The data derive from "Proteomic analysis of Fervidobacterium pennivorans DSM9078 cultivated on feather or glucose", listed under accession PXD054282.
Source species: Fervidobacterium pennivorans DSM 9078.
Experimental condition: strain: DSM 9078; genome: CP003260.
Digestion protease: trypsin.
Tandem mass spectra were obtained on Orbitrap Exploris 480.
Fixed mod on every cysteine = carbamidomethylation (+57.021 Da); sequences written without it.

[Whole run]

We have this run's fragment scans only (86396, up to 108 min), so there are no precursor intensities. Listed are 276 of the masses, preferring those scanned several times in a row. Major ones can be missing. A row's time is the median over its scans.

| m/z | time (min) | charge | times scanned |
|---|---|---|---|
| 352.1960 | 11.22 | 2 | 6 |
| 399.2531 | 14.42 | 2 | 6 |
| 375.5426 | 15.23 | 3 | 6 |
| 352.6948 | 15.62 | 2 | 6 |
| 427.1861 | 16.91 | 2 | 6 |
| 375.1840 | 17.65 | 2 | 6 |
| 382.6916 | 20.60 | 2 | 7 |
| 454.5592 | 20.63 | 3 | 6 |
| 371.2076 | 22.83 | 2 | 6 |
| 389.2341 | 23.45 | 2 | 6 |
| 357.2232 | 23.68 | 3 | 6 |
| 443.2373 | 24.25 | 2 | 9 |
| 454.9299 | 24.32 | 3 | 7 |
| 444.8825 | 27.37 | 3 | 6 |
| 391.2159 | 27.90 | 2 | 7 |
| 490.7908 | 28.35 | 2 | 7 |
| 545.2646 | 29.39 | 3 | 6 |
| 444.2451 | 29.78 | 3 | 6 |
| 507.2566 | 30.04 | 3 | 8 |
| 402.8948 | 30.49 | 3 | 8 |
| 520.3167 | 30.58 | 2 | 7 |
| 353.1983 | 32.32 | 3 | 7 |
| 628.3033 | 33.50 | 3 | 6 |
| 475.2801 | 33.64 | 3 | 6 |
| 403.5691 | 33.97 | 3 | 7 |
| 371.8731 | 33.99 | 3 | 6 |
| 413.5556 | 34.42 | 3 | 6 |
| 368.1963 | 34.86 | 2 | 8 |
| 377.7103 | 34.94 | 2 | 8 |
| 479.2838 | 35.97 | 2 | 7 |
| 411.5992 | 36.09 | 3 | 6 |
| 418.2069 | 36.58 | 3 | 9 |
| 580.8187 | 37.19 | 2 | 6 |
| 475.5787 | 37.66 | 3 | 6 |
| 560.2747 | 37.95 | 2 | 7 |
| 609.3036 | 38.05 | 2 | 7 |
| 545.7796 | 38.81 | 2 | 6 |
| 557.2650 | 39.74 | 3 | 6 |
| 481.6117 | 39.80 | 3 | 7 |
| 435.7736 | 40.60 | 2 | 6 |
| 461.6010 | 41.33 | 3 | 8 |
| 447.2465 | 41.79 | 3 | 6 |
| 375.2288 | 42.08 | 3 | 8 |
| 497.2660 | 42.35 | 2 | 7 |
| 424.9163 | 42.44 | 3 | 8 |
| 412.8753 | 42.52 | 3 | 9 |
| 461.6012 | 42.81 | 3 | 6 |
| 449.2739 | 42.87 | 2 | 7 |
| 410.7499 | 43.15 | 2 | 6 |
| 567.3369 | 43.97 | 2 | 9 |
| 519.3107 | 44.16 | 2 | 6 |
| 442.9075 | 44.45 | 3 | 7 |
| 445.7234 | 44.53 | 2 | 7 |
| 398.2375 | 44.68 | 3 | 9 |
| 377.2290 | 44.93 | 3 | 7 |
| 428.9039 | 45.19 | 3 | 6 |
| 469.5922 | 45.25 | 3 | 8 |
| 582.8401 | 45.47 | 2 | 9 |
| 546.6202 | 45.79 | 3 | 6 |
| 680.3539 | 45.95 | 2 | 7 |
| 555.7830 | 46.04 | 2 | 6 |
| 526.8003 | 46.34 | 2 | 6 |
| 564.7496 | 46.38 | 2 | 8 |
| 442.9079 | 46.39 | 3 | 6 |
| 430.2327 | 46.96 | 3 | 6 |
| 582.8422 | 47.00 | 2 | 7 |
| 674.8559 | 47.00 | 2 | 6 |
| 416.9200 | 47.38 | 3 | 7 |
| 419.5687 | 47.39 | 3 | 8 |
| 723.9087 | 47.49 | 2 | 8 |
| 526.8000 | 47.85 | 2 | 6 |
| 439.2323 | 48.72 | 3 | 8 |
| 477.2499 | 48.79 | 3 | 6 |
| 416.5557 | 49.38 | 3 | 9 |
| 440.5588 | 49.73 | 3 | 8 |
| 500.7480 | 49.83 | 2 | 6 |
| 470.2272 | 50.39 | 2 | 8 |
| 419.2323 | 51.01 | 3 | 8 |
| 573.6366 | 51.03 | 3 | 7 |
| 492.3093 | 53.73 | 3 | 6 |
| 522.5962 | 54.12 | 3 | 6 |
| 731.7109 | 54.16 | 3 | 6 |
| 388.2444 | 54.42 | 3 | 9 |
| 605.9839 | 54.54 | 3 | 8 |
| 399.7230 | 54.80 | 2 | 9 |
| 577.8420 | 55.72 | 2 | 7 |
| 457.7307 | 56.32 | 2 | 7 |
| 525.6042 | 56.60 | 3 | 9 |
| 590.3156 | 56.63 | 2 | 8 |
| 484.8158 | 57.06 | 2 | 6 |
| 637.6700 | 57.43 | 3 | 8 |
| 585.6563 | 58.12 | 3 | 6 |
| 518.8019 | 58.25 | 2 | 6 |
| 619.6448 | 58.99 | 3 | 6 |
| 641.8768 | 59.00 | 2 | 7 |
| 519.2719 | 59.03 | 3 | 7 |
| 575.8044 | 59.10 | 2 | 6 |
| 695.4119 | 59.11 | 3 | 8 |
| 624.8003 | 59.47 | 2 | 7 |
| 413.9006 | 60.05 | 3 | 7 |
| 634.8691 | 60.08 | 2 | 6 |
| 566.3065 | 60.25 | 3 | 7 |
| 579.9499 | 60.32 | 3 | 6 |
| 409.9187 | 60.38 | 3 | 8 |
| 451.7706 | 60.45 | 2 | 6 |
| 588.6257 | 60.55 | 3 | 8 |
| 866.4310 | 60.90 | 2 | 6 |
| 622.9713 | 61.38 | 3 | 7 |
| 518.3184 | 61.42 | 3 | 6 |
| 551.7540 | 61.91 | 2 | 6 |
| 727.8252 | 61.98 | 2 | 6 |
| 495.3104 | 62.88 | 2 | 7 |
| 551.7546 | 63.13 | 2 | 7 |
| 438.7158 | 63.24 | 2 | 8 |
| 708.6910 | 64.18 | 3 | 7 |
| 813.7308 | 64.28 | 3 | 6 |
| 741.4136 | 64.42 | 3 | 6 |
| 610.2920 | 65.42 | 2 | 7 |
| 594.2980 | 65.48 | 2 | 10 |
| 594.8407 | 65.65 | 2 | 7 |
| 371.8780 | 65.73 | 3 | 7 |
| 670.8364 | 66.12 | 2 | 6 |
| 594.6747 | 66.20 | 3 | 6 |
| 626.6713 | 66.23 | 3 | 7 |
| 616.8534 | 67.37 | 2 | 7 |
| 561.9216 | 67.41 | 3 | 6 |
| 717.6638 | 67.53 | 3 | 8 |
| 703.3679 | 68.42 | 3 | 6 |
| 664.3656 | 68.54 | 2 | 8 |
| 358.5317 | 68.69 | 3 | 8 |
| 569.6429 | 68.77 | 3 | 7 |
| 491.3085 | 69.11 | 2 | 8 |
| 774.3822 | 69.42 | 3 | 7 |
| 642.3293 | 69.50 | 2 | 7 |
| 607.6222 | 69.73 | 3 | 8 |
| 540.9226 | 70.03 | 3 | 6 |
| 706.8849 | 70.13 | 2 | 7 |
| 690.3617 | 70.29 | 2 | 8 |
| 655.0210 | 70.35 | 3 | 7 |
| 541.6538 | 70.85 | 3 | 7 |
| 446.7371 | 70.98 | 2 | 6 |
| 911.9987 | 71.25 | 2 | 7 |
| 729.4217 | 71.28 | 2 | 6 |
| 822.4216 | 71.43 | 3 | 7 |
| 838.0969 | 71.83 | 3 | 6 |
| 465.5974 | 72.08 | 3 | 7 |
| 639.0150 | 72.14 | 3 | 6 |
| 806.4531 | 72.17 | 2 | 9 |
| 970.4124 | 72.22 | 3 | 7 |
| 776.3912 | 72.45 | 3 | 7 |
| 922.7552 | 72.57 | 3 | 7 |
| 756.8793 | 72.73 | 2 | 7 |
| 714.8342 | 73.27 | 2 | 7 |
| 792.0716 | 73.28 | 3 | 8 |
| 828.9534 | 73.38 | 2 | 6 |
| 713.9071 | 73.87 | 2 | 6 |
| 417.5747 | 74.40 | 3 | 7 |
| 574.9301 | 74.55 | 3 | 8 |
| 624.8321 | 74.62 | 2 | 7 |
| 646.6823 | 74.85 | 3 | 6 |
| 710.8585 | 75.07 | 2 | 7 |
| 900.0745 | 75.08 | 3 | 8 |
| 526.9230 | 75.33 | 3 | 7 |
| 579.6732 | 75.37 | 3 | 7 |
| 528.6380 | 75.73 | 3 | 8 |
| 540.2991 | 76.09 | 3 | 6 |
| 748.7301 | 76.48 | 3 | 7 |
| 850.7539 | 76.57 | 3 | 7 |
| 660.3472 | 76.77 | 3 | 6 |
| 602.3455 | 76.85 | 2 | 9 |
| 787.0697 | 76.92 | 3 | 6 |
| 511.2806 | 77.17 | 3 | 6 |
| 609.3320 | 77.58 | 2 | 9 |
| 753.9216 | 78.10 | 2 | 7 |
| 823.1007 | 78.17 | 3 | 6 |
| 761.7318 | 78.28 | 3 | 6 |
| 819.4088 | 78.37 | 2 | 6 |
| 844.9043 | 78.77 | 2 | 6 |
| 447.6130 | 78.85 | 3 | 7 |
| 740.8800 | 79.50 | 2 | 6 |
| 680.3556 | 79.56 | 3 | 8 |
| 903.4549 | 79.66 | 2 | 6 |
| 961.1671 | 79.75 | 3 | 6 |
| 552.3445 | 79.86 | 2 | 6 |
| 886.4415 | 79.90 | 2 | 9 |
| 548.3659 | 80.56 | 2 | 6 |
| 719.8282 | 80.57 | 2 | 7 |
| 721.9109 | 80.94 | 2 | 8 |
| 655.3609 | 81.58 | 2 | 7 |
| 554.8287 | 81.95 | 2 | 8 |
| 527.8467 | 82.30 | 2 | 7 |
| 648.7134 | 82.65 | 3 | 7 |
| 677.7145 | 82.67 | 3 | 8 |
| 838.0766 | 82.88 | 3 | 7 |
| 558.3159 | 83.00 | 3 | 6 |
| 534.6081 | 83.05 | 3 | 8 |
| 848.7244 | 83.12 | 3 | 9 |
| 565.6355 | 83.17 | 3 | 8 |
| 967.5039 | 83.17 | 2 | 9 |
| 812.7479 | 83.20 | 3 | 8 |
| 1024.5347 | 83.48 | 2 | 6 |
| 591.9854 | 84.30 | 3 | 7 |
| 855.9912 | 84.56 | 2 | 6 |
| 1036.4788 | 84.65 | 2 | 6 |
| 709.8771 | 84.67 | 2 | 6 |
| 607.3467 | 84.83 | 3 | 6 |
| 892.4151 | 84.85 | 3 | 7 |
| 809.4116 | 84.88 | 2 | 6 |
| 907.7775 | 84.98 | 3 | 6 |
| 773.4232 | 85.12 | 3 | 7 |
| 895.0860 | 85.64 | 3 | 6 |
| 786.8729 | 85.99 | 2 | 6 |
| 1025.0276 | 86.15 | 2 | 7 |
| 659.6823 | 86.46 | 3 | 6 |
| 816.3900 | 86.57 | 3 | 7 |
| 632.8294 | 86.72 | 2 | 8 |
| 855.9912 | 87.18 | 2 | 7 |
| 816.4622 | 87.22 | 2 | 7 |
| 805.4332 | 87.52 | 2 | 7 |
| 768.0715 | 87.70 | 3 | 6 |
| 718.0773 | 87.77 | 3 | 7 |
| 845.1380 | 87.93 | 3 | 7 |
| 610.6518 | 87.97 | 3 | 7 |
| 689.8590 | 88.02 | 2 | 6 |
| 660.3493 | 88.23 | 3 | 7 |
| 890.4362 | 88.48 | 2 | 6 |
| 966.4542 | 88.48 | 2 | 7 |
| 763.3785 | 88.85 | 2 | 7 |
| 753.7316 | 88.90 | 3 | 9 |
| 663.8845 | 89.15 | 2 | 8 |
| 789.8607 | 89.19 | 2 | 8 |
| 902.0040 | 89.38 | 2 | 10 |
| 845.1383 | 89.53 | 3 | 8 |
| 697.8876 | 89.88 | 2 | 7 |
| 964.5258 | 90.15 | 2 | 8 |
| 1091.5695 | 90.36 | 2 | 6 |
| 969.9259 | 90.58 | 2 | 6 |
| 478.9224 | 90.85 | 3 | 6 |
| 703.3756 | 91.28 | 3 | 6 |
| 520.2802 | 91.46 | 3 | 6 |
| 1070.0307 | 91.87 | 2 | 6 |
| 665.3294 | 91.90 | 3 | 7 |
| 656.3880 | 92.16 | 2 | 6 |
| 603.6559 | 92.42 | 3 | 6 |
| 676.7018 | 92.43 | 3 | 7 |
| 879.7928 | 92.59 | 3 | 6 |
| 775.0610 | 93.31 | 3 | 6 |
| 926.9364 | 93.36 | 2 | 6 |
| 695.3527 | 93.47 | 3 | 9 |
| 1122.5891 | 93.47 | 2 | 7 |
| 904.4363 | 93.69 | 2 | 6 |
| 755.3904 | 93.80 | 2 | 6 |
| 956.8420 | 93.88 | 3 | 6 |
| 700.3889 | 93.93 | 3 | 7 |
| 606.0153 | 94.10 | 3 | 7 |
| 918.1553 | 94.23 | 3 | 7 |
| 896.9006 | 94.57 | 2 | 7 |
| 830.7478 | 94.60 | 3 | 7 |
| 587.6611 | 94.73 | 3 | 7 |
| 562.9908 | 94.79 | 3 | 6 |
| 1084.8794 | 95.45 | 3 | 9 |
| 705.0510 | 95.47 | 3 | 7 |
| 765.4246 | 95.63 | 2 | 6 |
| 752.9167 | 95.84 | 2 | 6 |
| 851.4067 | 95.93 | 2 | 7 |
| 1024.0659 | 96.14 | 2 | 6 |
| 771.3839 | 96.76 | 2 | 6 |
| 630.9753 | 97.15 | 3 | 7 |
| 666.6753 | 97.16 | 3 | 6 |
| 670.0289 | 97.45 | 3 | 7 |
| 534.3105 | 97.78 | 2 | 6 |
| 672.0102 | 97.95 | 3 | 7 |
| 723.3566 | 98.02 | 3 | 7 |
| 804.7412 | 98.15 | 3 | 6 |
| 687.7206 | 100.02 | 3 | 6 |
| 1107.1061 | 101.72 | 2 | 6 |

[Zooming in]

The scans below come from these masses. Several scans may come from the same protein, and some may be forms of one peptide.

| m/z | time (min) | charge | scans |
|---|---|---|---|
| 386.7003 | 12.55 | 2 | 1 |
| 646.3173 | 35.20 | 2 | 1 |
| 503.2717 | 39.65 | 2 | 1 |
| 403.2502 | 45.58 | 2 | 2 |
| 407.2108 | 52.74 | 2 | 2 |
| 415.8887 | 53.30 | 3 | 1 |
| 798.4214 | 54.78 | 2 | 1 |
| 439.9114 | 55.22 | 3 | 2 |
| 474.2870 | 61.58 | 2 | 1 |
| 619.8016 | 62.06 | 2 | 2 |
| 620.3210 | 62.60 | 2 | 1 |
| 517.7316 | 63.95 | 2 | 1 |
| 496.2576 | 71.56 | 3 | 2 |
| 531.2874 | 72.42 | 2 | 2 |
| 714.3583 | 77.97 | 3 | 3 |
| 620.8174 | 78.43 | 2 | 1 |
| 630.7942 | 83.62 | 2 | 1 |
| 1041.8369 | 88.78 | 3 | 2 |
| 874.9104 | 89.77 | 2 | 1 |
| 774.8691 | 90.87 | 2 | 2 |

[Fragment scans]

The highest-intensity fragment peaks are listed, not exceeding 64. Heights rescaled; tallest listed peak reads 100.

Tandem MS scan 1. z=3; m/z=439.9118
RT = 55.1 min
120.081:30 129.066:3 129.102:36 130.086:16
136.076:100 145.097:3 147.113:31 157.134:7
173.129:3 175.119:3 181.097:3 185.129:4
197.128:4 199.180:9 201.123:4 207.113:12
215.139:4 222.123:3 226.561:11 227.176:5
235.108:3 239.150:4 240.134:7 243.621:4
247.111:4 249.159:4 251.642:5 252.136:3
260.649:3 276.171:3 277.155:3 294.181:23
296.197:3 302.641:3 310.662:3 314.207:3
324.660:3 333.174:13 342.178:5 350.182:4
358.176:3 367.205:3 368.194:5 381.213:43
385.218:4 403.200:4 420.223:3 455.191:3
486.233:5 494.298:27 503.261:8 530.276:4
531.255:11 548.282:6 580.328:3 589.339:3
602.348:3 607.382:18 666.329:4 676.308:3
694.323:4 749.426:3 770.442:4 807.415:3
Peak assignments:
m/z 136.076: imm(Y)
m/z 381.213: y3+
m/z 129.102: y1-H2O+
m/z 147.113: y1+
m/z 120.081: b2-H2O++
m/z 494.298: y4+
m/z 294.181: y2+
m/z 607.382: y5+
m/z 130.086: y1-NH3+
m/z 207.113: int(SF-CO)
m/z 531.255: b4-NH3+
m/z 199.180: int(LI-CO)
m/z 240.134: b2-NH3+
m/z 548.282: b4+
m/z 368.194: b3-NH3+
m/z 227.176: int(LI)
m/z 530.276: b4-H2O+
m/z 239.150: b2-H2O+
m/z 694.323: b5-NH3+
m/z 385.218: b3+
m/z 201.123: int(IS)
m/z 770.442: y6+
m/z 314.207: int(LIS)
m/z 367.205: b3-H2O+
m/z 420.223: int(KQY)
m/z 296.197: int(LIS-H2O)
m/z 455.191: int(QYY)
m/z 276.171: y2-H2O+
m/z 235.108: int(SF)
m/z 277.155: y2-NH3+
m/z 173.129: int(IS-CO)
Proposed peptides:
* QKQYYLISFK (confidence 0.99)

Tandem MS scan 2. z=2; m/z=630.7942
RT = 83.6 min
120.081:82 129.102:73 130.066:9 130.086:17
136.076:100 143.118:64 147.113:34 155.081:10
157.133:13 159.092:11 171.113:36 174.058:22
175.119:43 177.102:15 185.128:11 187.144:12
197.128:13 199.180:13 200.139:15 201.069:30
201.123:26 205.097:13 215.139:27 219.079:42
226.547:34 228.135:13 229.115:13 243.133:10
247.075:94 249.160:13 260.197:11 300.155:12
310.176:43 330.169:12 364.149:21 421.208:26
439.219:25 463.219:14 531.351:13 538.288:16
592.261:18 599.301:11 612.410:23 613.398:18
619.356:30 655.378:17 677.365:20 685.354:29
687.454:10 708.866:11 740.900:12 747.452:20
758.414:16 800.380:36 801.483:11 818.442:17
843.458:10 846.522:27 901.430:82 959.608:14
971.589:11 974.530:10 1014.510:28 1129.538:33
Peak assignments:
m/z 136.076: imm(Y)
m/z 247.075: b2+
m/z 120.081: imm(F)
m/z 901.430: y7+
m/z 129.102: y1-H2O+
m/z 310.176: y2+
m/z 219.079: a2+
m/z 800.380: y6+
m/z 147.113: y1+
m/z 1129.538: y9+
m/z 685.354: y5+
m/z 1014.510: y8+
m/z 215.139: int(IT)
m/z 421.208: y3-H2O+
m/z 439.219: y3+
m/z 364.149: int(TDF)
m/z 130.086: y1-NH3+
m/z 538.288: y4+
m/z 463.219: int(TDFV)
m/z 197.128: int(IT-H2O)
m/z 187.144: int(IT-CO)
Proposed peptides:
* MDITDFVEYK (confidence 0.99)
Likely co-fragmented peptide: KNGLEIYVGINGVTGILK (3+, m/z 630.03): y2+ 260.197, y5+ 531.351, b6+ 655.378, y8+ 801.483, b7+ 818.442, y10+ 971.589, b9+ 974.530

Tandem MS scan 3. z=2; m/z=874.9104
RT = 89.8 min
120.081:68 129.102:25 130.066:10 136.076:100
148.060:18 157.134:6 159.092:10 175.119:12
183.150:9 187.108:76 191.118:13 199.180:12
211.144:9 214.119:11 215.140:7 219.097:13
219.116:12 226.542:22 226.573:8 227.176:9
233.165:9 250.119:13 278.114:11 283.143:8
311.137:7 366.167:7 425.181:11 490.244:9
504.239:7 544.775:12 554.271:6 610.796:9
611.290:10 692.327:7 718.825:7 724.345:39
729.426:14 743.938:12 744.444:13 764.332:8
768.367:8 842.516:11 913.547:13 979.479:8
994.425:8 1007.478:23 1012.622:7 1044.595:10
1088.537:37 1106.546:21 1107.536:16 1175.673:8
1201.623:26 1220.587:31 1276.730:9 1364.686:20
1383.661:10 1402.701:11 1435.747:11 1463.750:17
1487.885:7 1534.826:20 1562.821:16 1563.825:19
Peak assignments:
m/z 136.076: imm(Y)
m/z 120.081: imm(F)
m/z 724.345: b6+
m/z 1088.537: b9-H2O+
m/z 1220.587: b10+
m/z 1007.478: b8+
m/z 1106.546: b9+
m/z 148.060: y1+
m/z 219.097: y2+
m/z 250.119: int(NY-CO)
m/z 199.180: a2+
m/z 544.775: b9-H2O++
m/z 425.181: int(NYF)
m/z 278.114: int(NY)
m/z 214.119: int(VN)
m/z 1383.661: b11+
m/z 159.092: imm(W)
m/z 610.796: b10++
m/z 227.176: b2+
m/z 979.479: a8+
m/z 283.143: int(YF-CO)
m/z 692.327: b11++
m/z 366.167: y3+
m/z 504.239: b8++
m/z 311.137: int(YF)
Proposed peptides:
* ILMNHDPWVNYFAE (confidence 0.99)

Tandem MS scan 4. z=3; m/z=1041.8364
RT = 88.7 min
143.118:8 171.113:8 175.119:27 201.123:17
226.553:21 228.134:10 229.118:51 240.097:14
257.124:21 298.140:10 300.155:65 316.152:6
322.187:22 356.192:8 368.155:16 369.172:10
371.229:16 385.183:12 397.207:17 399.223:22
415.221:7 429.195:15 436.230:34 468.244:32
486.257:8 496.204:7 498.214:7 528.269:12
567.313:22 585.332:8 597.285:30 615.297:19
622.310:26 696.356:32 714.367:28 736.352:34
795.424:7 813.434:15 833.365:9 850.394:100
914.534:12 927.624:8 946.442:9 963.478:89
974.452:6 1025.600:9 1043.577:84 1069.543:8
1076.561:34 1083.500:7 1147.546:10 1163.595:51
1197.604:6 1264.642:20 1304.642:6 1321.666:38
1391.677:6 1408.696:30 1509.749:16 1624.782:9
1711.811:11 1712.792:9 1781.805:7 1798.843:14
Peak assignments:
m/z 850.394: y6+
m/z 963.478: y7+
m/z 300.155: b3+
m/z 1163.595: y9+
m/z 229.118: b2+
m/z 1321.666: y11+
m/z 736.352: y5+
m/z 1076.561: y8+
m/z 436.230: y3+
m/z 696.356: b7-H2O+
m/z 1408.696: y12+
m/z 597.285: b6-H2O+
m/z 714.367: b7+
m/z 175.119: y1+
m/z 622.310: y4+
m/z 399.223: b4+
m/z 322.187: y2+
m/z 257.124: int(QQ)
m/z 1264.642: y10+
m/z 615.297: b6+
m/z 201.123: a2+
m/z 371.229: a4+
m/z 1509.749: y13+
m/z 429.195: int(EAVE)
m/z 813.434: b8+
m/z 1798.843: y16+
m/z 528.269: b5+
m/z 385.183: int(QQQ)
m/z 1711.811: y15+
m/z 298.140: int(VES-H2O)
m/z 228.134: int(VQ)
m/z 833.365: y6-NH3+
m/z 1624.782: y14+
m/z 1069.543: b10+
m/z 356.192: int(VQQ)
m/z 171.113: int(AV)
m/z 143.118: int(AV-CO)
m/z 1083.500: y19-NH3++
m/z 795.424: b8-H2O+
m/z 1781.805: y16-NH3+
m/z 415.221: int(VESV)
m/z 316.152: int(VES)
m/z 1391.677: y12-NH3+
m/z 1304.642: y11-NH3+
m/z 1197.604: b11+
Proposed peptides:
* VEAVESVVQQQQSSDTSGTSLLNNWNFR (confidence 0.99)

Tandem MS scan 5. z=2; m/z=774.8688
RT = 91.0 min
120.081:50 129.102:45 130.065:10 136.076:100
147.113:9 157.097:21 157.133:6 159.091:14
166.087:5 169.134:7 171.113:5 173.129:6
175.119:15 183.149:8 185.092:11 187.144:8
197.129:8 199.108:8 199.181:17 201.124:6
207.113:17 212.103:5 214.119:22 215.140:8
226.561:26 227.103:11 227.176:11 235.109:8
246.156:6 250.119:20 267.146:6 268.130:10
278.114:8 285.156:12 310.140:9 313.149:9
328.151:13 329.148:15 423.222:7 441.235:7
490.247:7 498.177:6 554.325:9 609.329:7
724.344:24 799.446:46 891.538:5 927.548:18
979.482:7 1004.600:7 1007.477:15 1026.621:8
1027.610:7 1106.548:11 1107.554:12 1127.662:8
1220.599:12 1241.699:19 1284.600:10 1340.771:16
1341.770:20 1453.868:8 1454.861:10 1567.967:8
Compared with scan 3, this peptide measures about 200.08 Da lighter. Recurring here: scan 3's b2+, b6+, b8+, b9+ and b10+. Shifted by that mass: scan 3's y3+ to 166.087 (y1+ here).
Peak assignments:
m/z 136.076: imm(Y)
m/z 120.081: imm(F)
m/z 724.344: b6+
m/z 199.181: a2+
m/z 1007.477: b8+
m/z 329.148: y2+
m/z 159.091: imm(W)
m/z 1220.599: b10+
m/z 1107.554: b9+ 13C
m/z 227.176: b2+
m/z 1106.548: b9+
m/z 979.482: a8+
m/z 609.329: b5+
m/z 498.177: int(MNHD)
m/z 166.087: y1+
Proposed peptides:
* ILMNHDPWVNYF (confidence 0.90)

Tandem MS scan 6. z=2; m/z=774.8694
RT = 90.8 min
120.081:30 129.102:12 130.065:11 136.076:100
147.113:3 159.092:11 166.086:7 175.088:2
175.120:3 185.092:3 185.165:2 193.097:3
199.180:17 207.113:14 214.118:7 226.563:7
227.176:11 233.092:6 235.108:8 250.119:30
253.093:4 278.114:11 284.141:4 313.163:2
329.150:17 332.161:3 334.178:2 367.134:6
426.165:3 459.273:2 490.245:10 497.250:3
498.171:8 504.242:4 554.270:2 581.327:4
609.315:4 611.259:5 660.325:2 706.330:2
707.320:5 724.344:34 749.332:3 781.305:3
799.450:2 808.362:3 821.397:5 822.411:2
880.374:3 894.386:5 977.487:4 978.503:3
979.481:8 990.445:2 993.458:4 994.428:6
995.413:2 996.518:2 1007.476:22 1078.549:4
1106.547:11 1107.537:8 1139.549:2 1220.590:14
The same precursor as scan 5 and at about the same time. Shared peaks include that scan's b2+, b5+, b6+, b8+, b9+, b10+, y1+ and y2+.
Peak assignments:
m/z 136.076: imm(Y)
m/z 724.344: b6+
m/z 250.119: int(NY-CO)
m/z 120.081: imm(F)
m/z 1007.476: b8+
m/z 199.180: a2+
m/z 329.150: y2+
m/z 1220.590: b10+
m/z 278.114: int(NY)
m/z 227.176: b2+
m/z 1106.547: b9+
m/z 159.092: imm(W)
m/z 979.481: a8+
m/z 214.118: int(VN)
m/z 166.086: y1+
m/z 367.134: int(NHD)
m/z 821.397: b7+
m/z 707.320: b6-NH3+
m/z 1078.549: a9+
m/z 609.315: b5+
m/z 284.141: int(PW)
m/z 504.242: b8++
m/z 253.093: int(HD)
m/z 808.362: y6-NH3+
m/z 426.165: y3-NH3+
m/z 497.250: int(PWVN)
m/z 706.330: b6-H2O+
m/z 990.445: b8-NH3+
Proposed peptides:
* ILMNHDPWVNYF (confidence 0.99)

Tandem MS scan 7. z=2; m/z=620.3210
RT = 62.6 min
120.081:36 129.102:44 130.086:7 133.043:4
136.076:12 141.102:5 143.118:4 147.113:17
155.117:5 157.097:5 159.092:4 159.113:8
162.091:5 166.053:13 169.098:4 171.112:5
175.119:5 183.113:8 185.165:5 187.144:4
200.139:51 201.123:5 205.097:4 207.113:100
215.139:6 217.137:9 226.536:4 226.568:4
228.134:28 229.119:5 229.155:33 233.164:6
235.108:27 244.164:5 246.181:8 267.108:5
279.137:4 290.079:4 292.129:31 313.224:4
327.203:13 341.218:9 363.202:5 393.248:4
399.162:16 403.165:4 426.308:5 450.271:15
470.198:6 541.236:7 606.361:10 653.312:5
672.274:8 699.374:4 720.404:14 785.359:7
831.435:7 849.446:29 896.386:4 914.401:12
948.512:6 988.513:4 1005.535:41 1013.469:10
Peak assignments:
m/z 207.113: a2+
m/z 129.102: y1-H2O+
m/z 1005.535: y10+
m/z 120.081: imm(F)
m/z 229.155: y2-NH3+
m/z 292.129: b3+
m/z 849.446: y8+
m/z 235.108: b2+
m/z 147.113: y1+
m/z 450.271: y4+
m/z 720.404: y7+
m/z 606.361: y6+
m/z 246.181: y2+
m/z 831.435: y8-H2O+
m/z 130.086: y1-NH3+
m/z 948.512: y9+
m/z 157.097: int(GV)
m/z 229.119: int(VE)
m/z 201.123: int(VE-CO)
m/z 393.248: y3+
m/z 988.513: y10-NH3+
m/z 205.097: int(FG)
Proposed peptides:
* SFGVENGVGFVK (confidence 0.99)

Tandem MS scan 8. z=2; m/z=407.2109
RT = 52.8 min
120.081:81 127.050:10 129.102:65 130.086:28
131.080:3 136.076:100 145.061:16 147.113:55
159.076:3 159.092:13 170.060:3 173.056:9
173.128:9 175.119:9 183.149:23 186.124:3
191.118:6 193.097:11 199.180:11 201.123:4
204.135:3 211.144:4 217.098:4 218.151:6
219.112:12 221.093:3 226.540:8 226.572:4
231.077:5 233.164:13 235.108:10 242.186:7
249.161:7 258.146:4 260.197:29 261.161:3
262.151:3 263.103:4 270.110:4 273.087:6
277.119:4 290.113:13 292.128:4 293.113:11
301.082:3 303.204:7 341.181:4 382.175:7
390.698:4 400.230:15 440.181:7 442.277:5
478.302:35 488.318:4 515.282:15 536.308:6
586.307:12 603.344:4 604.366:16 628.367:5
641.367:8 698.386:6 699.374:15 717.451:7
Peak assignments:
m/z 136.076: imm(Y)
m/z 120.081: imm(F)
m/z 129.102: y1-H2O+
m/z 147.113: y1+
m/z 478.302: y4+
m/z 260.197: y2+
m/z 130.086: y1-NH3+
m/z 145.061: a2+
m/z 233.164: int(FI-CO)
m/z 219.112: int(AF)
m/z 193.097: int(GY-CO)
m/z 235.108: int(YA)
m/z 173.056: b2+
m/z 641.367: y5+
m/z 382.175: int(YAF)
m/z 242.186: y2-H2O+
m/z 698.386: y6+
m/z 191.118: int(AF-CO)
m/z 341.181: y6-NH3++
m/z 292.128: int(GYA)
m/z 261.161: int(FI)
m/z 221.093: int(GY)
Proposed peptides:
* DGYAFIK (confidence 0.95)

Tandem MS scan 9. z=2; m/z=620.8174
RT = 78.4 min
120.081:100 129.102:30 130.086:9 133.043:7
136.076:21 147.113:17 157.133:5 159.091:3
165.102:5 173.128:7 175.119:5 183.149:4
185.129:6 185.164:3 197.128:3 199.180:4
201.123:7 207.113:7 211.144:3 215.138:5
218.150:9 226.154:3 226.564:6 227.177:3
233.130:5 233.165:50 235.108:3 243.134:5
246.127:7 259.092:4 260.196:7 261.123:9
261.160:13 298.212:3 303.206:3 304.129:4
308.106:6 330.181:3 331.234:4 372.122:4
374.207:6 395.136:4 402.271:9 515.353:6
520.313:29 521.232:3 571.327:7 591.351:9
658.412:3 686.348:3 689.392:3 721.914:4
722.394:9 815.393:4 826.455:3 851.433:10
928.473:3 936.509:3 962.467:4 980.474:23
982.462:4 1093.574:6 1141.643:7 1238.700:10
Peak assignments:
m/z 120.081: imm(F)
m/z 233.165: a2+
m/z 129.102: y1-H2O+
m/z 520.313: y4+
m/z 980.474: y8+
m/z 136.076: imm(Y)
m/z 147.113: y1+
m/z 261.160: b2+
m/z 851.433: y7+
m/z 130.086: y1-NH3+
m/z 591.351: y5+
m/z 722.394: y6+
m/z 261.123: int(PY)
m/z 260.196: y2+
m/z 374.207: int(PYL)
m/z 215.138: int(LE-CO)
m/z 243.134: int(LE)
m/z 233.130: int(PY-CO)
m/z 259.092: int(EE)
m/z 962.467: y8-H2O+
Proposed peptides:
* FLEEMAPYLK (confidence 0.99)

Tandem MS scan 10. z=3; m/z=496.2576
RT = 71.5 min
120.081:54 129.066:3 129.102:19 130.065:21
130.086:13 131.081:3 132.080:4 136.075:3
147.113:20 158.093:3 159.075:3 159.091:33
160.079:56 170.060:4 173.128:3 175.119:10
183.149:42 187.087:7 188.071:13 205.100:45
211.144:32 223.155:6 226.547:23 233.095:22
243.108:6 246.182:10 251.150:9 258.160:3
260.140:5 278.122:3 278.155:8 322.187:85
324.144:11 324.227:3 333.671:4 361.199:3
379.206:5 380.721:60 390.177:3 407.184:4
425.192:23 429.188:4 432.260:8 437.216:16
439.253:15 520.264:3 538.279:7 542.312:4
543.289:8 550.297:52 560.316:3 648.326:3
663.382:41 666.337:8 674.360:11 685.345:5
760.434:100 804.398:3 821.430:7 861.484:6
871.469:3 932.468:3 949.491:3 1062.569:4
Peak assignments:
m/z 120.081: imm(F)
m/z 159.091: imm(W)
m/z 425.192: b3+
m/z 147.113: y1+
m/z 129.102: y1-H2O+
m/z 130.086: y1-NH3+
m/z 674.360: y5+
m/z 246.182: y2+
m/z 666.337: b5+
m/z 432.260: y3+
m/z 543.289: y4-NH3+
m/z 821.430: y6+
m/z 538.279: b4+
m/z 260.140: a2+
m/z 379.206: int(HIQ)
m/z 542.312: y4-H2O+
m/z 407.184: b3-H2O+
m/z 1062.569: y8+
m/z 429.188: int(NQW)
m/z 333.671: b5++
m/z 520.264: b4-H2O+
m/z 949.491: y7+
m/z 560.316: y4+
m/z 804.398: y6-NH3+
m/z 390.177: int(QFN)
m/z 932.468: y7-NH3+
m/z 648.326: b5-H2O+
Proposed peptides:
* TWHIQFNQWVK (confidence 0.99)

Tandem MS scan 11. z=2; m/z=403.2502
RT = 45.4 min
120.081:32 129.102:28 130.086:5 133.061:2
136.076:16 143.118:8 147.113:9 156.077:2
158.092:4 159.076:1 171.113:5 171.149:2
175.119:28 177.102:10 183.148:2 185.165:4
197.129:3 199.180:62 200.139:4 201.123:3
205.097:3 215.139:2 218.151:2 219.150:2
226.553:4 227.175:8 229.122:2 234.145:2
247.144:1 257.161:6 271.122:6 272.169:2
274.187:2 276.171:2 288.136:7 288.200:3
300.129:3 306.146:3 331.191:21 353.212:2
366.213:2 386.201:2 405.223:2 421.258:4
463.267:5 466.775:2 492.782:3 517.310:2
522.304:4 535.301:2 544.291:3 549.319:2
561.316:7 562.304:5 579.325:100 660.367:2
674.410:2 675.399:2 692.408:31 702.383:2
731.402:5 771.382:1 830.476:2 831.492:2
Peak assignments:
m/z 579.325: y5+
m/z 199.180: a2+
m/z 120.081: imm(F)
m/z 692.408: y6+
m/z 175.119: y1+
m/z 227.175: b2+
m/z 143.118: int(IG-CO)
m/z 561.316: y5-H2O+
m/z 288.136: int(GTF-H2O)
m/z 257.161: y2-NH3+
m/z 562.304: y5-NH3+
m/z 171.113: int(IG)
m/z 522.304: y4+
m/z 158.092: y1-NH3+
m/z 421.258: y3+
m/z 306.146: int(GTF)
m/z 219.150: int(FV-CO)
m/z 274.187: y2+
m/z 159.076: int(GT)
m/z 247.144: int(FV)
Proposed peptides:
* IIGTFVR (confidence 0.99)

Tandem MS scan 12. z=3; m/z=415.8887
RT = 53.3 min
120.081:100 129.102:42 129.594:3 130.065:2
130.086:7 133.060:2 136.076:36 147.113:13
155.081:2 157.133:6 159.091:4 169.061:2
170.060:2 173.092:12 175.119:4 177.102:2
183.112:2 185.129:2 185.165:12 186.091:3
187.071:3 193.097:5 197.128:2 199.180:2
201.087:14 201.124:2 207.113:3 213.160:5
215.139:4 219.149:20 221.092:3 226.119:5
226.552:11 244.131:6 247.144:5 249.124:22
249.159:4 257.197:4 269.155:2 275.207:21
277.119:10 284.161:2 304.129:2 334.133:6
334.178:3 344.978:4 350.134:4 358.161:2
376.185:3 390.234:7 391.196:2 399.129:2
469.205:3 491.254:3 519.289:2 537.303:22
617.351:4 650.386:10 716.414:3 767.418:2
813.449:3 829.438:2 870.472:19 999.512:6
Peak assignments:
m/z 120.081: imm(F)
m/z 129.102: y1-H2O+
m/z 136.076: imm(Y)
m/z 537.303: y4+
m/z 249.124: int(FE-CO)
m/z 275.207: y2+
m/z 219.149: a2+
m/z 870.472: y7+
m/z 147.113: y1+
m/z 277.119: int(FE)
m/z 650.386: y5+
m/z 390.234: y3+
m/z 130.086: y1-NH3+
m/z 244.131: int(DK)
m/z 999.512: y8+
m/z 193.097: int(GY-CO)
m/z 247.144: b2+
m/z 257.197: y2-H2O+
m/z 350.134: int(EGY)
m/z 334.178: int(GYI)
m/z 376.185: b3+
m/z 221.092: int(GY)
m/z 491.254: y8-H2O++
m/z 129.594: y2-NH3++
m/z 813.449: y6+
m/z 187.071: int(EG)
m/z 391.196: int(FDK)
m/z 169.061: int(EG-H2O)
m/z 519.289: y4-H2O+
m/z 269.155: y4++
Proposed peptides:
* VFEGYIFDKK (confidence 0.99)

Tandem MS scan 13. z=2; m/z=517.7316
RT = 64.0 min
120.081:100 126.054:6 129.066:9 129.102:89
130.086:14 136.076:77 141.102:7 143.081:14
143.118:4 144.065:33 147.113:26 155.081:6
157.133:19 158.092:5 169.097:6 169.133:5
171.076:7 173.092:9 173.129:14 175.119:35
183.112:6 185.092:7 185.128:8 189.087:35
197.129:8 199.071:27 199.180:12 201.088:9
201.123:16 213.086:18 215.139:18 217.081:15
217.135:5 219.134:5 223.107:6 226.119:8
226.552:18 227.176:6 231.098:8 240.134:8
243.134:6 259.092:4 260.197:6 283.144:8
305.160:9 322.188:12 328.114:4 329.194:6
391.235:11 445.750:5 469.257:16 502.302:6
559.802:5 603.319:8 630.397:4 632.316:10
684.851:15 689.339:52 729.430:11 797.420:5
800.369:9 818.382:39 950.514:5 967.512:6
Peak assignments:
m/z 120.081: imm(F)
m/z 136.076: imm(Y)
m/z 689.339: y5+
m/z 818.382: y6+
m/z 189.087: a2+
m/z 175.119: y1+
m/z 199.071: b2-H2O+
m/z 213.086: int(TE-H2O)
m/z 469.257: y3+
m/z 217.081: b2+
m/z 322.188: y2+
m/z 632.316: y4+
m/z 305.160: y2-NH3+
m/z 800.369: y6-H2O+
m/z 231.098: int(TE)
m/z 158.092: y1-NH3+
m/z 328.114: b3-H2O+
Proposed peptides:
* DTEGYFFR (confidence 0.99)

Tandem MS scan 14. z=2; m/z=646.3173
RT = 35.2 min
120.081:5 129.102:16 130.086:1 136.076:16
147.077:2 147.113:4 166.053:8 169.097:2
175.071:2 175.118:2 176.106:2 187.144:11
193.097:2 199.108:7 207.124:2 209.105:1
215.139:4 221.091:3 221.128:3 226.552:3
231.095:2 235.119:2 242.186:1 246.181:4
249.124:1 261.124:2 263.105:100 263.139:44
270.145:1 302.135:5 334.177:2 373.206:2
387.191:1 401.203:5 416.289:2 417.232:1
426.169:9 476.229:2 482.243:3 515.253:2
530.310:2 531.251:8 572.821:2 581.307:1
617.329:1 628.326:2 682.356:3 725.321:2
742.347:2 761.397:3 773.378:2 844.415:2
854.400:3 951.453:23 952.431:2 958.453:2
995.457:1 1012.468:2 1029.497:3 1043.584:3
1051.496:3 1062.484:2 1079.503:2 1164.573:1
Peak assignments:
m/z 263.139: y2+
m/z 120.081: imm(F)
m/z 1029.497: b10+
m/z 334.177: y3+
m/z 844.415: b8+
m/z 1012.468: b10-NH3+
m/z 773.378: b7+
m/z 175.071: b2+
m/z 515.253: b10++
m/z 147.077: a2+
m/z 958.453: b9+
m/z 387.191: b7++
m/z 270.145: b3-H2O+
Proposed peptides:
* SSIKNDQANAPF (confidence 0.70)

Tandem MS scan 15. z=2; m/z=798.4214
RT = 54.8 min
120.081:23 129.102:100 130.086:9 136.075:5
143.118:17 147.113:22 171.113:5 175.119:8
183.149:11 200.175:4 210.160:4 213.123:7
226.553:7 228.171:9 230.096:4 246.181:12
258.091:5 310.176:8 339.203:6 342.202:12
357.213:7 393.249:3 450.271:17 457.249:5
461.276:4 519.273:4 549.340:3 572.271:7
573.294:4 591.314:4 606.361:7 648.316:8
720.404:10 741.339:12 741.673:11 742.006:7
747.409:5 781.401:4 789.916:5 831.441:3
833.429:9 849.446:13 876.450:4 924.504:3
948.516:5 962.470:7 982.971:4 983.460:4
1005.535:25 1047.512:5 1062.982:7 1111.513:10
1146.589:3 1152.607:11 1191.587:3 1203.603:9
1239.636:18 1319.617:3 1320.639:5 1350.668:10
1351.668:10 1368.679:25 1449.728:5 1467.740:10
Compared with scan 7, this peptide measures about 356.20 Da heavier. Recurring here: scan 7's y2+, y3+, y4+, y6+, y7+, y8+, y9+ and y10+. Shifted by that mass: scan 7's b2+ to 591.314 (b5+ here).
Peak assignments:
m/z 129.102: y1-H2O+
m/z 1368.679: y13+
m/z 1005.535: y10+
m/z 120.081: imm(F)
m/z 147.113: y1+
m/z 1239.636: y12+
m/z 450.271: y4+
m/z 849.446: y8+
m/z 246.181: y2+
m/z 1152.607: y11+
m/z 720.404: y7+
m/z 1351.668: b13+ 13C
m/z 1467.740: y14+
m/z 1350.668: b13+
m/z 228.171: b2+
m/z 1203.603: b12+
m/z 130.086: y1-NH3+
m/z 357.213: b3+
m/z 606.361: y6+
m/z 339.203: b3-H2O+
m/z 1449.728: b14+
m/z 747.409: b7+
m/z 948.516: y9+
m/z 1047.512: b10+
m/z 789.916: p-NH3++
m/z 210.160: b2-H2O+
m/z 200.175: a2+
m/z 876.450: b8+
m/z 591.314: b5+
m/z 393.249: y3+
m/z 549.340: y5+
m/z 831.441: y8-H2O+
m/z 1146.589: b11+
Proposed peptides:
* KVESFGVENGVGFVK (confidence 0.99)

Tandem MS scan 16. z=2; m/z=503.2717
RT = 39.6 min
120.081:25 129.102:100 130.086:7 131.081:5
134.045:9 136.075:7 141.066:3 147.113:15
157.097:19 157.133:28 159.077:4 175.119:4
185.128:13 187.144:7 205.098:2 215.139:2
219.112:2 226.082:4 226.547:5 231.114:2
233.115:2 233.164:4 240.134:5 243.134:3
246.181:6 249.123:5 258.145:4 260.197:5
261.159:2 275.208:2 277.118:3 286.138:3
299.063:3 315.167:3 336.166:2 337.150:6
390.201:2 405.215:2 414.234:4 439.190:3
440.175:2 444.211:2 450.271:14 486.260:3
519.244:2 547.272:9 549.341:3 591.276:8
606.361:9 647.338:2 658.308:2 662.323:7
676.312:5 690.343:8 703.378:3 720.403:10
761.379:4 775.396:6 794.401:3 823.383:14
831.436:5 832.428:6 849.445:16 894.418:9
Relative to scan 7, the neutral mass is about 234.10 Da lighter. Recurring here: scan 7's y1+, y2+, y4+, y6+, y7+ and y8+.
Peak assignments:
m/z 129.102: a2+
m/z 120.081: imm(F)
m/z 157.097: b2+
m/z 849.445: y8+
m/z 147.113: y1+
m/z 450.271: y4+
m/z 720.403: y7+
m/z 606.361: y6+
m/z 130.086: y1-NH3+
m/z 246.181: y2+
m/z 831.436: y8-H2O+
m/z 258.145: a3+
m/z 286.138: b3+
m/z 439.190: b5-H2O+
m/z 703.378: y7-NH3+
m/z 549.341: y5+
m/z 440.175: b5-NH3+
m/z 205.098: int(GF)
Proposed peptides:
* GVENGVGFVK (confidence 0.99)

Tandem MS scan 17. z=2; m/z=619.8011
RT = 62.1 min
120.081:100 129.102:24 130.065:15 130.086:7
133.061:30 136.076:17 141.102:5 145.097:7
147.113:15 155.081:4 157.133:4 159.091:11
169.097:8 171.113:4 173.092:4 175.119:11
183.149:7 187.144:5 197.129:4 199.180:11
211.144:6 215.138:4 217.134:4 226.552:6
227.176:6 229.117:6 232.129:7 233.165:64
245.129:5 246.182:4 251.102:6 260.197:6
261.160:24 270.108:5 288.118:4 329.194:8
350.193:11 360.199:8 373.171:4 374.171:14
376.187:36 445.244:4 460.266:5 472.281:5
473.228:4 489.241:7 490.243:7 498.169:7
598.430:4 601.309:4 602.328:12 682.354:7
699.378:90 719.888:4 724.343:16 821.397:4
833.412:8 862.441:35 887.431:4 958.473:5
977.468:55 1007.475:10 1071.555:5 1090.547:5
Relative to scan 5, the neutral mass is about 310.14 Da lighter. The peaks in common include that scan's b2+, b6+ and b8+.
Peak assignments:
m/z 133.061: y1+
m/z 724.343: b6+
m/z 159.091: imm(W)
m/z 199.180: a2+
m/z 1007.475: b8+
m/z 232.129: y2+
m/z 227.176: b2+
m/z 821.397: b7+
Proposed peptides:
* ILMNHDPWVN (confidence 0.55)

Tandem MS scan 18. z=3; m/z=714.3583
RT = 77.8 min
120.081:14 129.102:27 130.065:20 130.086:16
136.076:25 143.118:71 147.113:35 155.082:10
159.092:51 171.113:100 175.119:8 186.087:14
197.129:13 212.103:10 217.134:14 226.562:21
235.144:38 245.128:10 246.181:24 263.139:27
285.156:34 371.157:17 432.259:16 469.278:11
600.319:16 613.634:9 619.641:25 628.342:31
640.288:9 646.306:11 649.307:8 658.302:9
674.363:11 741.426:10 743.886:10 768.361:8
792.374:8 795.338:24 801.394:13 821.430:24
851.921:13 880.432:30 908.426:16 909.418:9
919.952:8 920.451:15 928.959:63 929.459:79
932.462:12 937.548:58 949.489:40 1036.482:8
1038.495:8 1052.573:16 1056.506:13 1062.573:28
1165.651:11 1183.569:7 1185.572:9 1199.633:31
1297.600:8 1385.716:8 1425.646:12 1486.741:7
Relative to scan 10, the neutral mass is about 654.30 Da heavier. Shared peaks include scan 10's y1+, y2+, y3+, y5+, y6+, y7+ and y8+.
Peak assignments:
m/z 171.113: b2+
m/z 929.459: y15++ 13C
m/z 143.118: a2+
m/z 928.959: y15++
m/z 159.092: imm(W)
m/z 949.489: y7+
m/z 147.113: y1+
m/z 285.156: b3+
m/z 1199.633: y9+
m/z 880.432: y14++
m/z 1062.573: y8+
m/z 129.102: y1-H2O+
m/z 619.641: y15+++
m/z 246.181: y2+
m/z 821.430: y6+
m/z 371.157: int(PGTD)
m/z 600.319: y9++
m/z 432.259: y3+
m/z 130.086: y1-NH3+
m/z 920.451: y15-NH3++
m/z 186.087: int(AN)
m/z 120.081: imm(F)
m/z 851.921: y13++
m/z 801.394: y12++
m/z 932.462: y7-NH3+
m/z 674.363: y5+
m/z 155.082: int(PG)
m/z 212.103: int(NP)
m/z 743.886: y11++
m/z 919.952: y15-H2O++
m/z 1385.716: y10+
Proposed peptides:
* VANPGTDTWHIQFNQWVK (confidence 0.99)
Likely co-fragmented peptide: YVIDPVIPENLR (2+, m/z 714.40): y1+ 175.119, b2+ 263.139, y5+ 628.342, y6+ 741.426, y8+ 937.548, y9+ 1052.573, y10+ 1165.651

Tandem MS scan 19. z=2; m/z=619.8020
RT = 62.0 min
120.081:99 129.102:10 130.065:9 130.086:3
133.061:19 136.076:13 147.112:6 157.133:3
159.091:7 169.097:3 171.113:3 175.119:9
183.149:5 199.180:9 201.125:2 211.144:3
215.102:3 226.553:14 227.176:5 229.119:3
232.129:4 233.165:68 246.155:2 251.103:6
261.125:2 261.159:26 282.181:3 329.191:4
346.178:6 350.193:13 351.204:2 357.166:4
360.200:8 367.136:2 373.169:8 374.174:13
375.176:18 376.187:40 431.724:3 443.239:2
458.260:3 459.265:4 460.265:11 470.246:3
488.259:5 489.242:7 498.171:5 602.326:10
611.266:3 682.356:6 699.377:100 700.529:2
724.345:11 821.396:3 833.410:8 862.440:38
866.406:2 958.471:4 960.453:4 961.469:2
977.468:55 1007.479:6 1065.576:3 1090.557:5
Against scan 5, the neutral mass is about 310.13 Da lighter. The peaks in common include scan 5's b2+, b6+ and b8+.
Peak assignments:
m/z 133.061: y1+
m/z 375.176: y6-H2O++
m/z 724.345: b6+
m/z 199.180: a2+
m/z 159.091: imm(W)
m/z 1007.479: b8+
m/z 227.176: b2+
m/z 232.129: y2+
m/z 821.396: b7+
m/z 215.102: y2-NH3+
Proposed peptides:
* ILMNHDPWVN (confidence 0.60)

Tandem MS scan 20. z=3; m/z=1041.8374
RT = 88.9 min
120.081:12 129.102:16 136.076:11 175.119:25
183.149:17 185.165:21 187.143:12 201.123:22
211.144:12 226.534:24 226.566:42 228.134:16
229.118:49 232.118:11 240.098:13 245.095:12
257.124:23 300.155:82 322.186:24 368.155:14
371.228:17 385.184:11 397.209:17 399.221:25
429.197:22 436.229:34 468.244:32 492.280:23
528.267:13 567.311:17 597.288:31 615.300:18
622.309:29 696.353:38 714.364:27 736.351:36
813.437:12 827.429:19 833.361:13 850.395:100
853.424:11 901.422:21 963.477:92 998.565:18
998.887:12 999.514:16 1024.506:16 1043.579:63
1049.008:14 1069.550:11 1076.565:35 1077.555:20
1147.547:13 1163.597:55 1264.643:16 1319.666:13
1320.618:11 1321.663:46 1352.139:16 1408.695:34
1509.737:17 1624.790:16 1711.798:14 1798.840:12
The same precursor as scan 4 and at about the same time. Recurring here: scan 4's y9+, y10+, y11+, y12+, y13+, y14+, y15+ and y16+.
Peak assignments:
m/z 850.395: y6+
m/z 963.477: y7+
m/z 300.155: b3+
m/z 1163.597: y9+
m/z 229.118: b2+
m/z 1321.663: y11+
m/z 696.353: b7-H2O+
m/z 736.351: y5+
m/z 1076.565: y8+
m/z 1408.695: y12+
m/z 436.229: y3+
m/z 597.288: b6-H2O+
m/z 622.309: y4+
m/z 714.364: b7+
m/z 399.221: b4+
m/z 175.119: y1+
m/z 322.186: y2+
m/z 257.124: int(QQ)
m/z 201.123: a2+
m/z 429.197: int(EAVE)
m/z 615.300: b6+
m/z 1509.737: y13+
m/z 371.228: a4+
m/z 1624.790: y14+
m/z 1264.643: y10+
m/z 228.134: int(VQ)
m/z 1711.798: y15+
m/z 528.267: b5+
m/z 833.361: y6-NH3+
m/z 813.437: b8+
m/z 1798.840: y16+
m/z 120.081: imm(F)
m/z 385.184: int(QQQ)
m/z 1069.550: b10+
Proposed peptides:
* VEAVESVVQQQQSSDTSGTSLLNNWNFR (confidence 0.99)

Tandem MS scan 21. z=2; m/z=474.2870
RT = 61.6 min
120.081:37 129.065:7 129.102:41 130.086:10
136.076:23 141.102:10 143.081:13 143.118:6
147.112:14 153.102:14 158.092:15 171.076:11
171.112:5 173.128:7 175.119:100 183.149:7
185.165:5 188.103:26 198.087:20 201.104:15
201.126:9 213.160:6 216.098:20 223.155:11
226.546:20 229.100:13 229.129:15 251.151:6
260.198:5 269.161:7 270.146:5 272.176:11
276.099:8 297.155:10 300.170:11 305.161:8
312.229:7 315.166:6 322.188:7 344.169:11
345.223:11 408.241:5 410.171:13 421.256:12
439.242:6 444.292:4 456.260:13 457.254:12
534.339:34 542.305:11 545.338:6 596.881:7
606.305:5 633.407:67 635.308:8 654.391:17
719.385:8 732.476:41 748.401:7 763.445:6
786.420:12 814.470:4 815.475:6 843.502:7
Peak assignments:
m/z 175.119: y1+
m/z 633.407: y5+
m/z 732.476: y6+
m/z 120.081: imm(F)
m/z 534.339: y4+
m/z 188.103: a2+
m/z 216.098: b2+
m/z 198.087: b2-H2O+
m/z 158.092: y1-NH3+
m/z 421.256: y3+
m/z 297.155: b3-H2O+
m/z 305.161: y2-NH3+
m/z 322.188: y2+
m/z 312.229: int(VVL)
m/z 315.166: b3+
m/z 213.160: int(VL)
m/z 185.165: int(VL-CO)
Proposed peptides:
* NTVVLVFR (confidence 0.99)

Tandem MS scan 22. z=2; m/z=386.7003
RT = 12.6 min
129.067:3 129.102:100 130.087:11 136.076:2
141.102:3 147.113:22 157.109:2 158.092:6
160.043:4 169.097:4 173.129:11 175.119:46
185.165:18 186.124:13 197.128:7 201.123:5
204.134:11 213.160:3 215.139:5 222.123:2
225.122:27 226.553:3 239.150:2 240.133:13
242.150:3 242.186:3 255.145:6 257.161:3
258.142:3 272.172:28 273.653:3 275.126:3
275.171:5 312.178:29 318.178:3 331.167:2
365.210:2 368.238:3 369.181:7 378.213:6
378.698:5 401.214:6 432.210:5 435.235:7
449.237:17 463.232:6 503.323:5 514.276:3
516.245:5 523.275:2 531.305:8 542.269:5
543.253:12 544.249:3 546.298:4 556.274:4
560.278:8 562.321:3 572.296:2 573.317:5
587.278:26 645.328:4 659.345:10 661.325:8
Peak assignments:
m/z 175.119: y1+
m/z 272.172: y2+
m/z 587.278: y5+
m/z 240.133: b3-NH3+
m/z 186.124: b2+
m/z 401.214: y3+
m/z 158.092: y1-NH3+
m/z 255.145: y2-NH3+
m/z 516.245: y4+
m/z 169.097: b2-NH3+
m/z 257.161: b3+
m/z 239.150: b3-H2O+
m/z 157.109: y1-H2O+
Proposed peptides:
* GKADEPR (confidence 0.99)

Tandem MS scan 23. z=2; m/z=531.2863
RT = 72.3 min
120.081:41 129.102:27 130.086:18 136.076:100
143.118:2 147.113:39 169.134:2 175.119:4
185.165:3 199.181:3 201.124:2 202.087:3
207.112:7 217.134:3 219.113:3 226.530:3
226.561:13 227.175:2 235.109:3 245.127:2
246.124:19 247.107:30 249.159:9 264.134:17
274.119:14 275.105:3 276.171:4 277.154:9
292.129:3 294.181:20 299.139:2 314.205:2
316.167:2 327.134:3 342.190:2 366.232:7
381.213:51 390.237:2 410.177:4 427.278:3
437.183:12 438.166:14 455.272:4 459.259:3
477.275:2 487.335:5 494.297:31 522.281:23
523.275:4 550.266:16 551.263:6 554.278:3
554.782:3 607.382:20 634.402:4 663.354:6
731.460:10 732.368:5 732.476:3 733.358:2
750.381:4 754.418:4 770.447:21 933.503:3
Against scan 1, the neutral mass is about 256.16 Da lighter. Recurring here: that scan's y1+, y2+, y3+, y4+, y5+ and y6+. Moved by the same mass: that scan's b4+ to 292.129 (b2+ here).
Peak assignments:
m/z 136.076: imm(Y)
m/z 381.213: y3+
m/z 120.081: imm(F)
m/z 147.113: y1+
m/z 494.297: y4+
m/z 129.102: y1-H2O+
m/z 522.281: p-H2O++
m/z 770.447: y6+
m/z 294.181: y2+
m/z 607.382: y5+
m/z 130.086: y1-NH3+
m/z 264.134: a2+
m/z 550.266: b4-H2O+
m/z 274.119: b2-H2O+
m/z 438.166: b3-NH3+
m/z 437.183: b3-H2O+
m/z 277.154: y2-NH3+
m/z 207.112: int(SF-CO)
m/z 663.354: b5-H2O+
m/z 750.381: b6-H2O+
m/z 276.171: y2-H2O+
m/z 199.181: int(LI-CO)
m/z 275.105: b2-NH3+
m/z 292.129: b2+
m/z 327.134: int(YY)
m/z 933.503: y7+
m/z 235.109: int(SF)
m/z 201.124: int(IS)
m/z 314.205: int(LIS)
m/z 477.275: y4-NH3+
m/z 299.139: int(YY-CO)
m/z 227.175: int(LI)
m/z 390.237: int(YLI)
Proposed peptides:
* QYYLISFK (confidence 0.99)

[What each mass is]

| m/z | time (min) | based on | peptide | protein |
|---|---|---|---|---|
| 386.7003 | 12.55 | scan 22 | GKADEPR | Beta-glucanase/beta-glucan synthetase (H9UAP7) |
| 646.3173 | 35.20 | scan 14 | SSIKNDQANAPF (uncertain) | Beta-glucanase/beta-glucan synthetase (H9UAP7), if the peptide is right |
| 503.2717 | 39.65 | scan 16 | GVENGVGFVK | Beta-glucanase/beta-glucan synthetase (H9UAP7) |
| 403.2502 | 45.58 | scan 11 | IIGTFVR | Uncharacterized protein (H9UA57) |
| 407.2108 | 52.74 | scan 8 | DGYAFIK | Beta-glucanase/beta-glucan synthetase (H9UAP7) |
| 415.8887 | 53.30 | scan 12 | VFEGYIFDKK | Uncharacterized protein (H9UA57) |
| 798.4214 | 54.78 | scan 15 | KVESFGVENGVGFVK | Beta-glucanase/beta-glucan synthetase (H9UAP7) |
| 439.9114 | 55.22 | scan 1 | QKQYYLISFK | Beta-glucanase/beta-glucan synthetase (H9UAP7) |
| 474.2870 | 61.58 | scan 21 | NTVVLVFR | Uncharacterized protein (H9UA57) |
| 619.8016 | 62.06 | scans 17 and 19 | ILMNHDPWVN (uncertain) | Beta-glucanase/beta-glucan synthetase (H9UAP7), if the peptide is right |
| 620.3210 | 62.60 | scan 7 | SFGVENGVGFVK | Beta-glucanase/beta-glucan synthetase (H9UAP7) |
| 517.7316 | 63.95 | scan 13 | DTEGYFFR | Uncharacterized protein (H9UA57) |
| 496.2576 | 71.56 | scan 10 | TWHIQFNQWVK | Beta-glucanase/beta-glucan synthetase (H9UAP7) |
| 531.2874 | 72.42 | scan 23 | QYYLISFK | Beta-glucanase/beta-glucan synthetase (H9UAP7) |
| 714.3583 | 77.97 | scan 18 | VANPGTDTWHIQFNQWVK | Beta-glucanase/beta-glucan synthetase (H9UAP7) |
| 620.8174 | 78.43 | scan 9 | FLEEMAPYLK | Uncharacterized protein (H9UA57) |
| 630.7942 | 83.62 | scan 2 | MDITDFVEYK | Uncharacterized protein (H9UA57) |
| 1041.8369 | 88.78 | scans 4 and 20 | VEAVESVVQQQQSSDTSGTSLLNNWNFR | Beta-glucanase/beta-glucan synthetase (H9UAP7) |
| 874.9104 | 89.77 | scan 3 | ILMNHDPWVNYFAE | Beta-glucanase/beta-glucan synthetase (H9UAP7) |
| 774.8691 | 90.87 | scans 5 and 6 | ILMNHDPWVNYF | Beta-glucanase/beta-glucan synthetase (H9UAP7) |

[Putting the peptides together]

- Scans 1, 3, 4, 5, 6, 7, 8, 10, 15, 16, 18, 20, 22 and 23: 12 peptides of Beta-glucanase/beta-glucan synthetase (Ferpe_0450, H9UAP7). These scans cover residues 29-56, 92-116, 119-135, 141-154 and 267-281 of its 387 residues. Scans 14, 17 and 19 may belong here too.
- Scans 2, 9, 11, 12, 13 and 21: 6 peptides of Uncharacterized protein (Ferpe_0254, H9UA57). These scans cover residues 20-26, 54-73 and 102-127 of its 127 residues.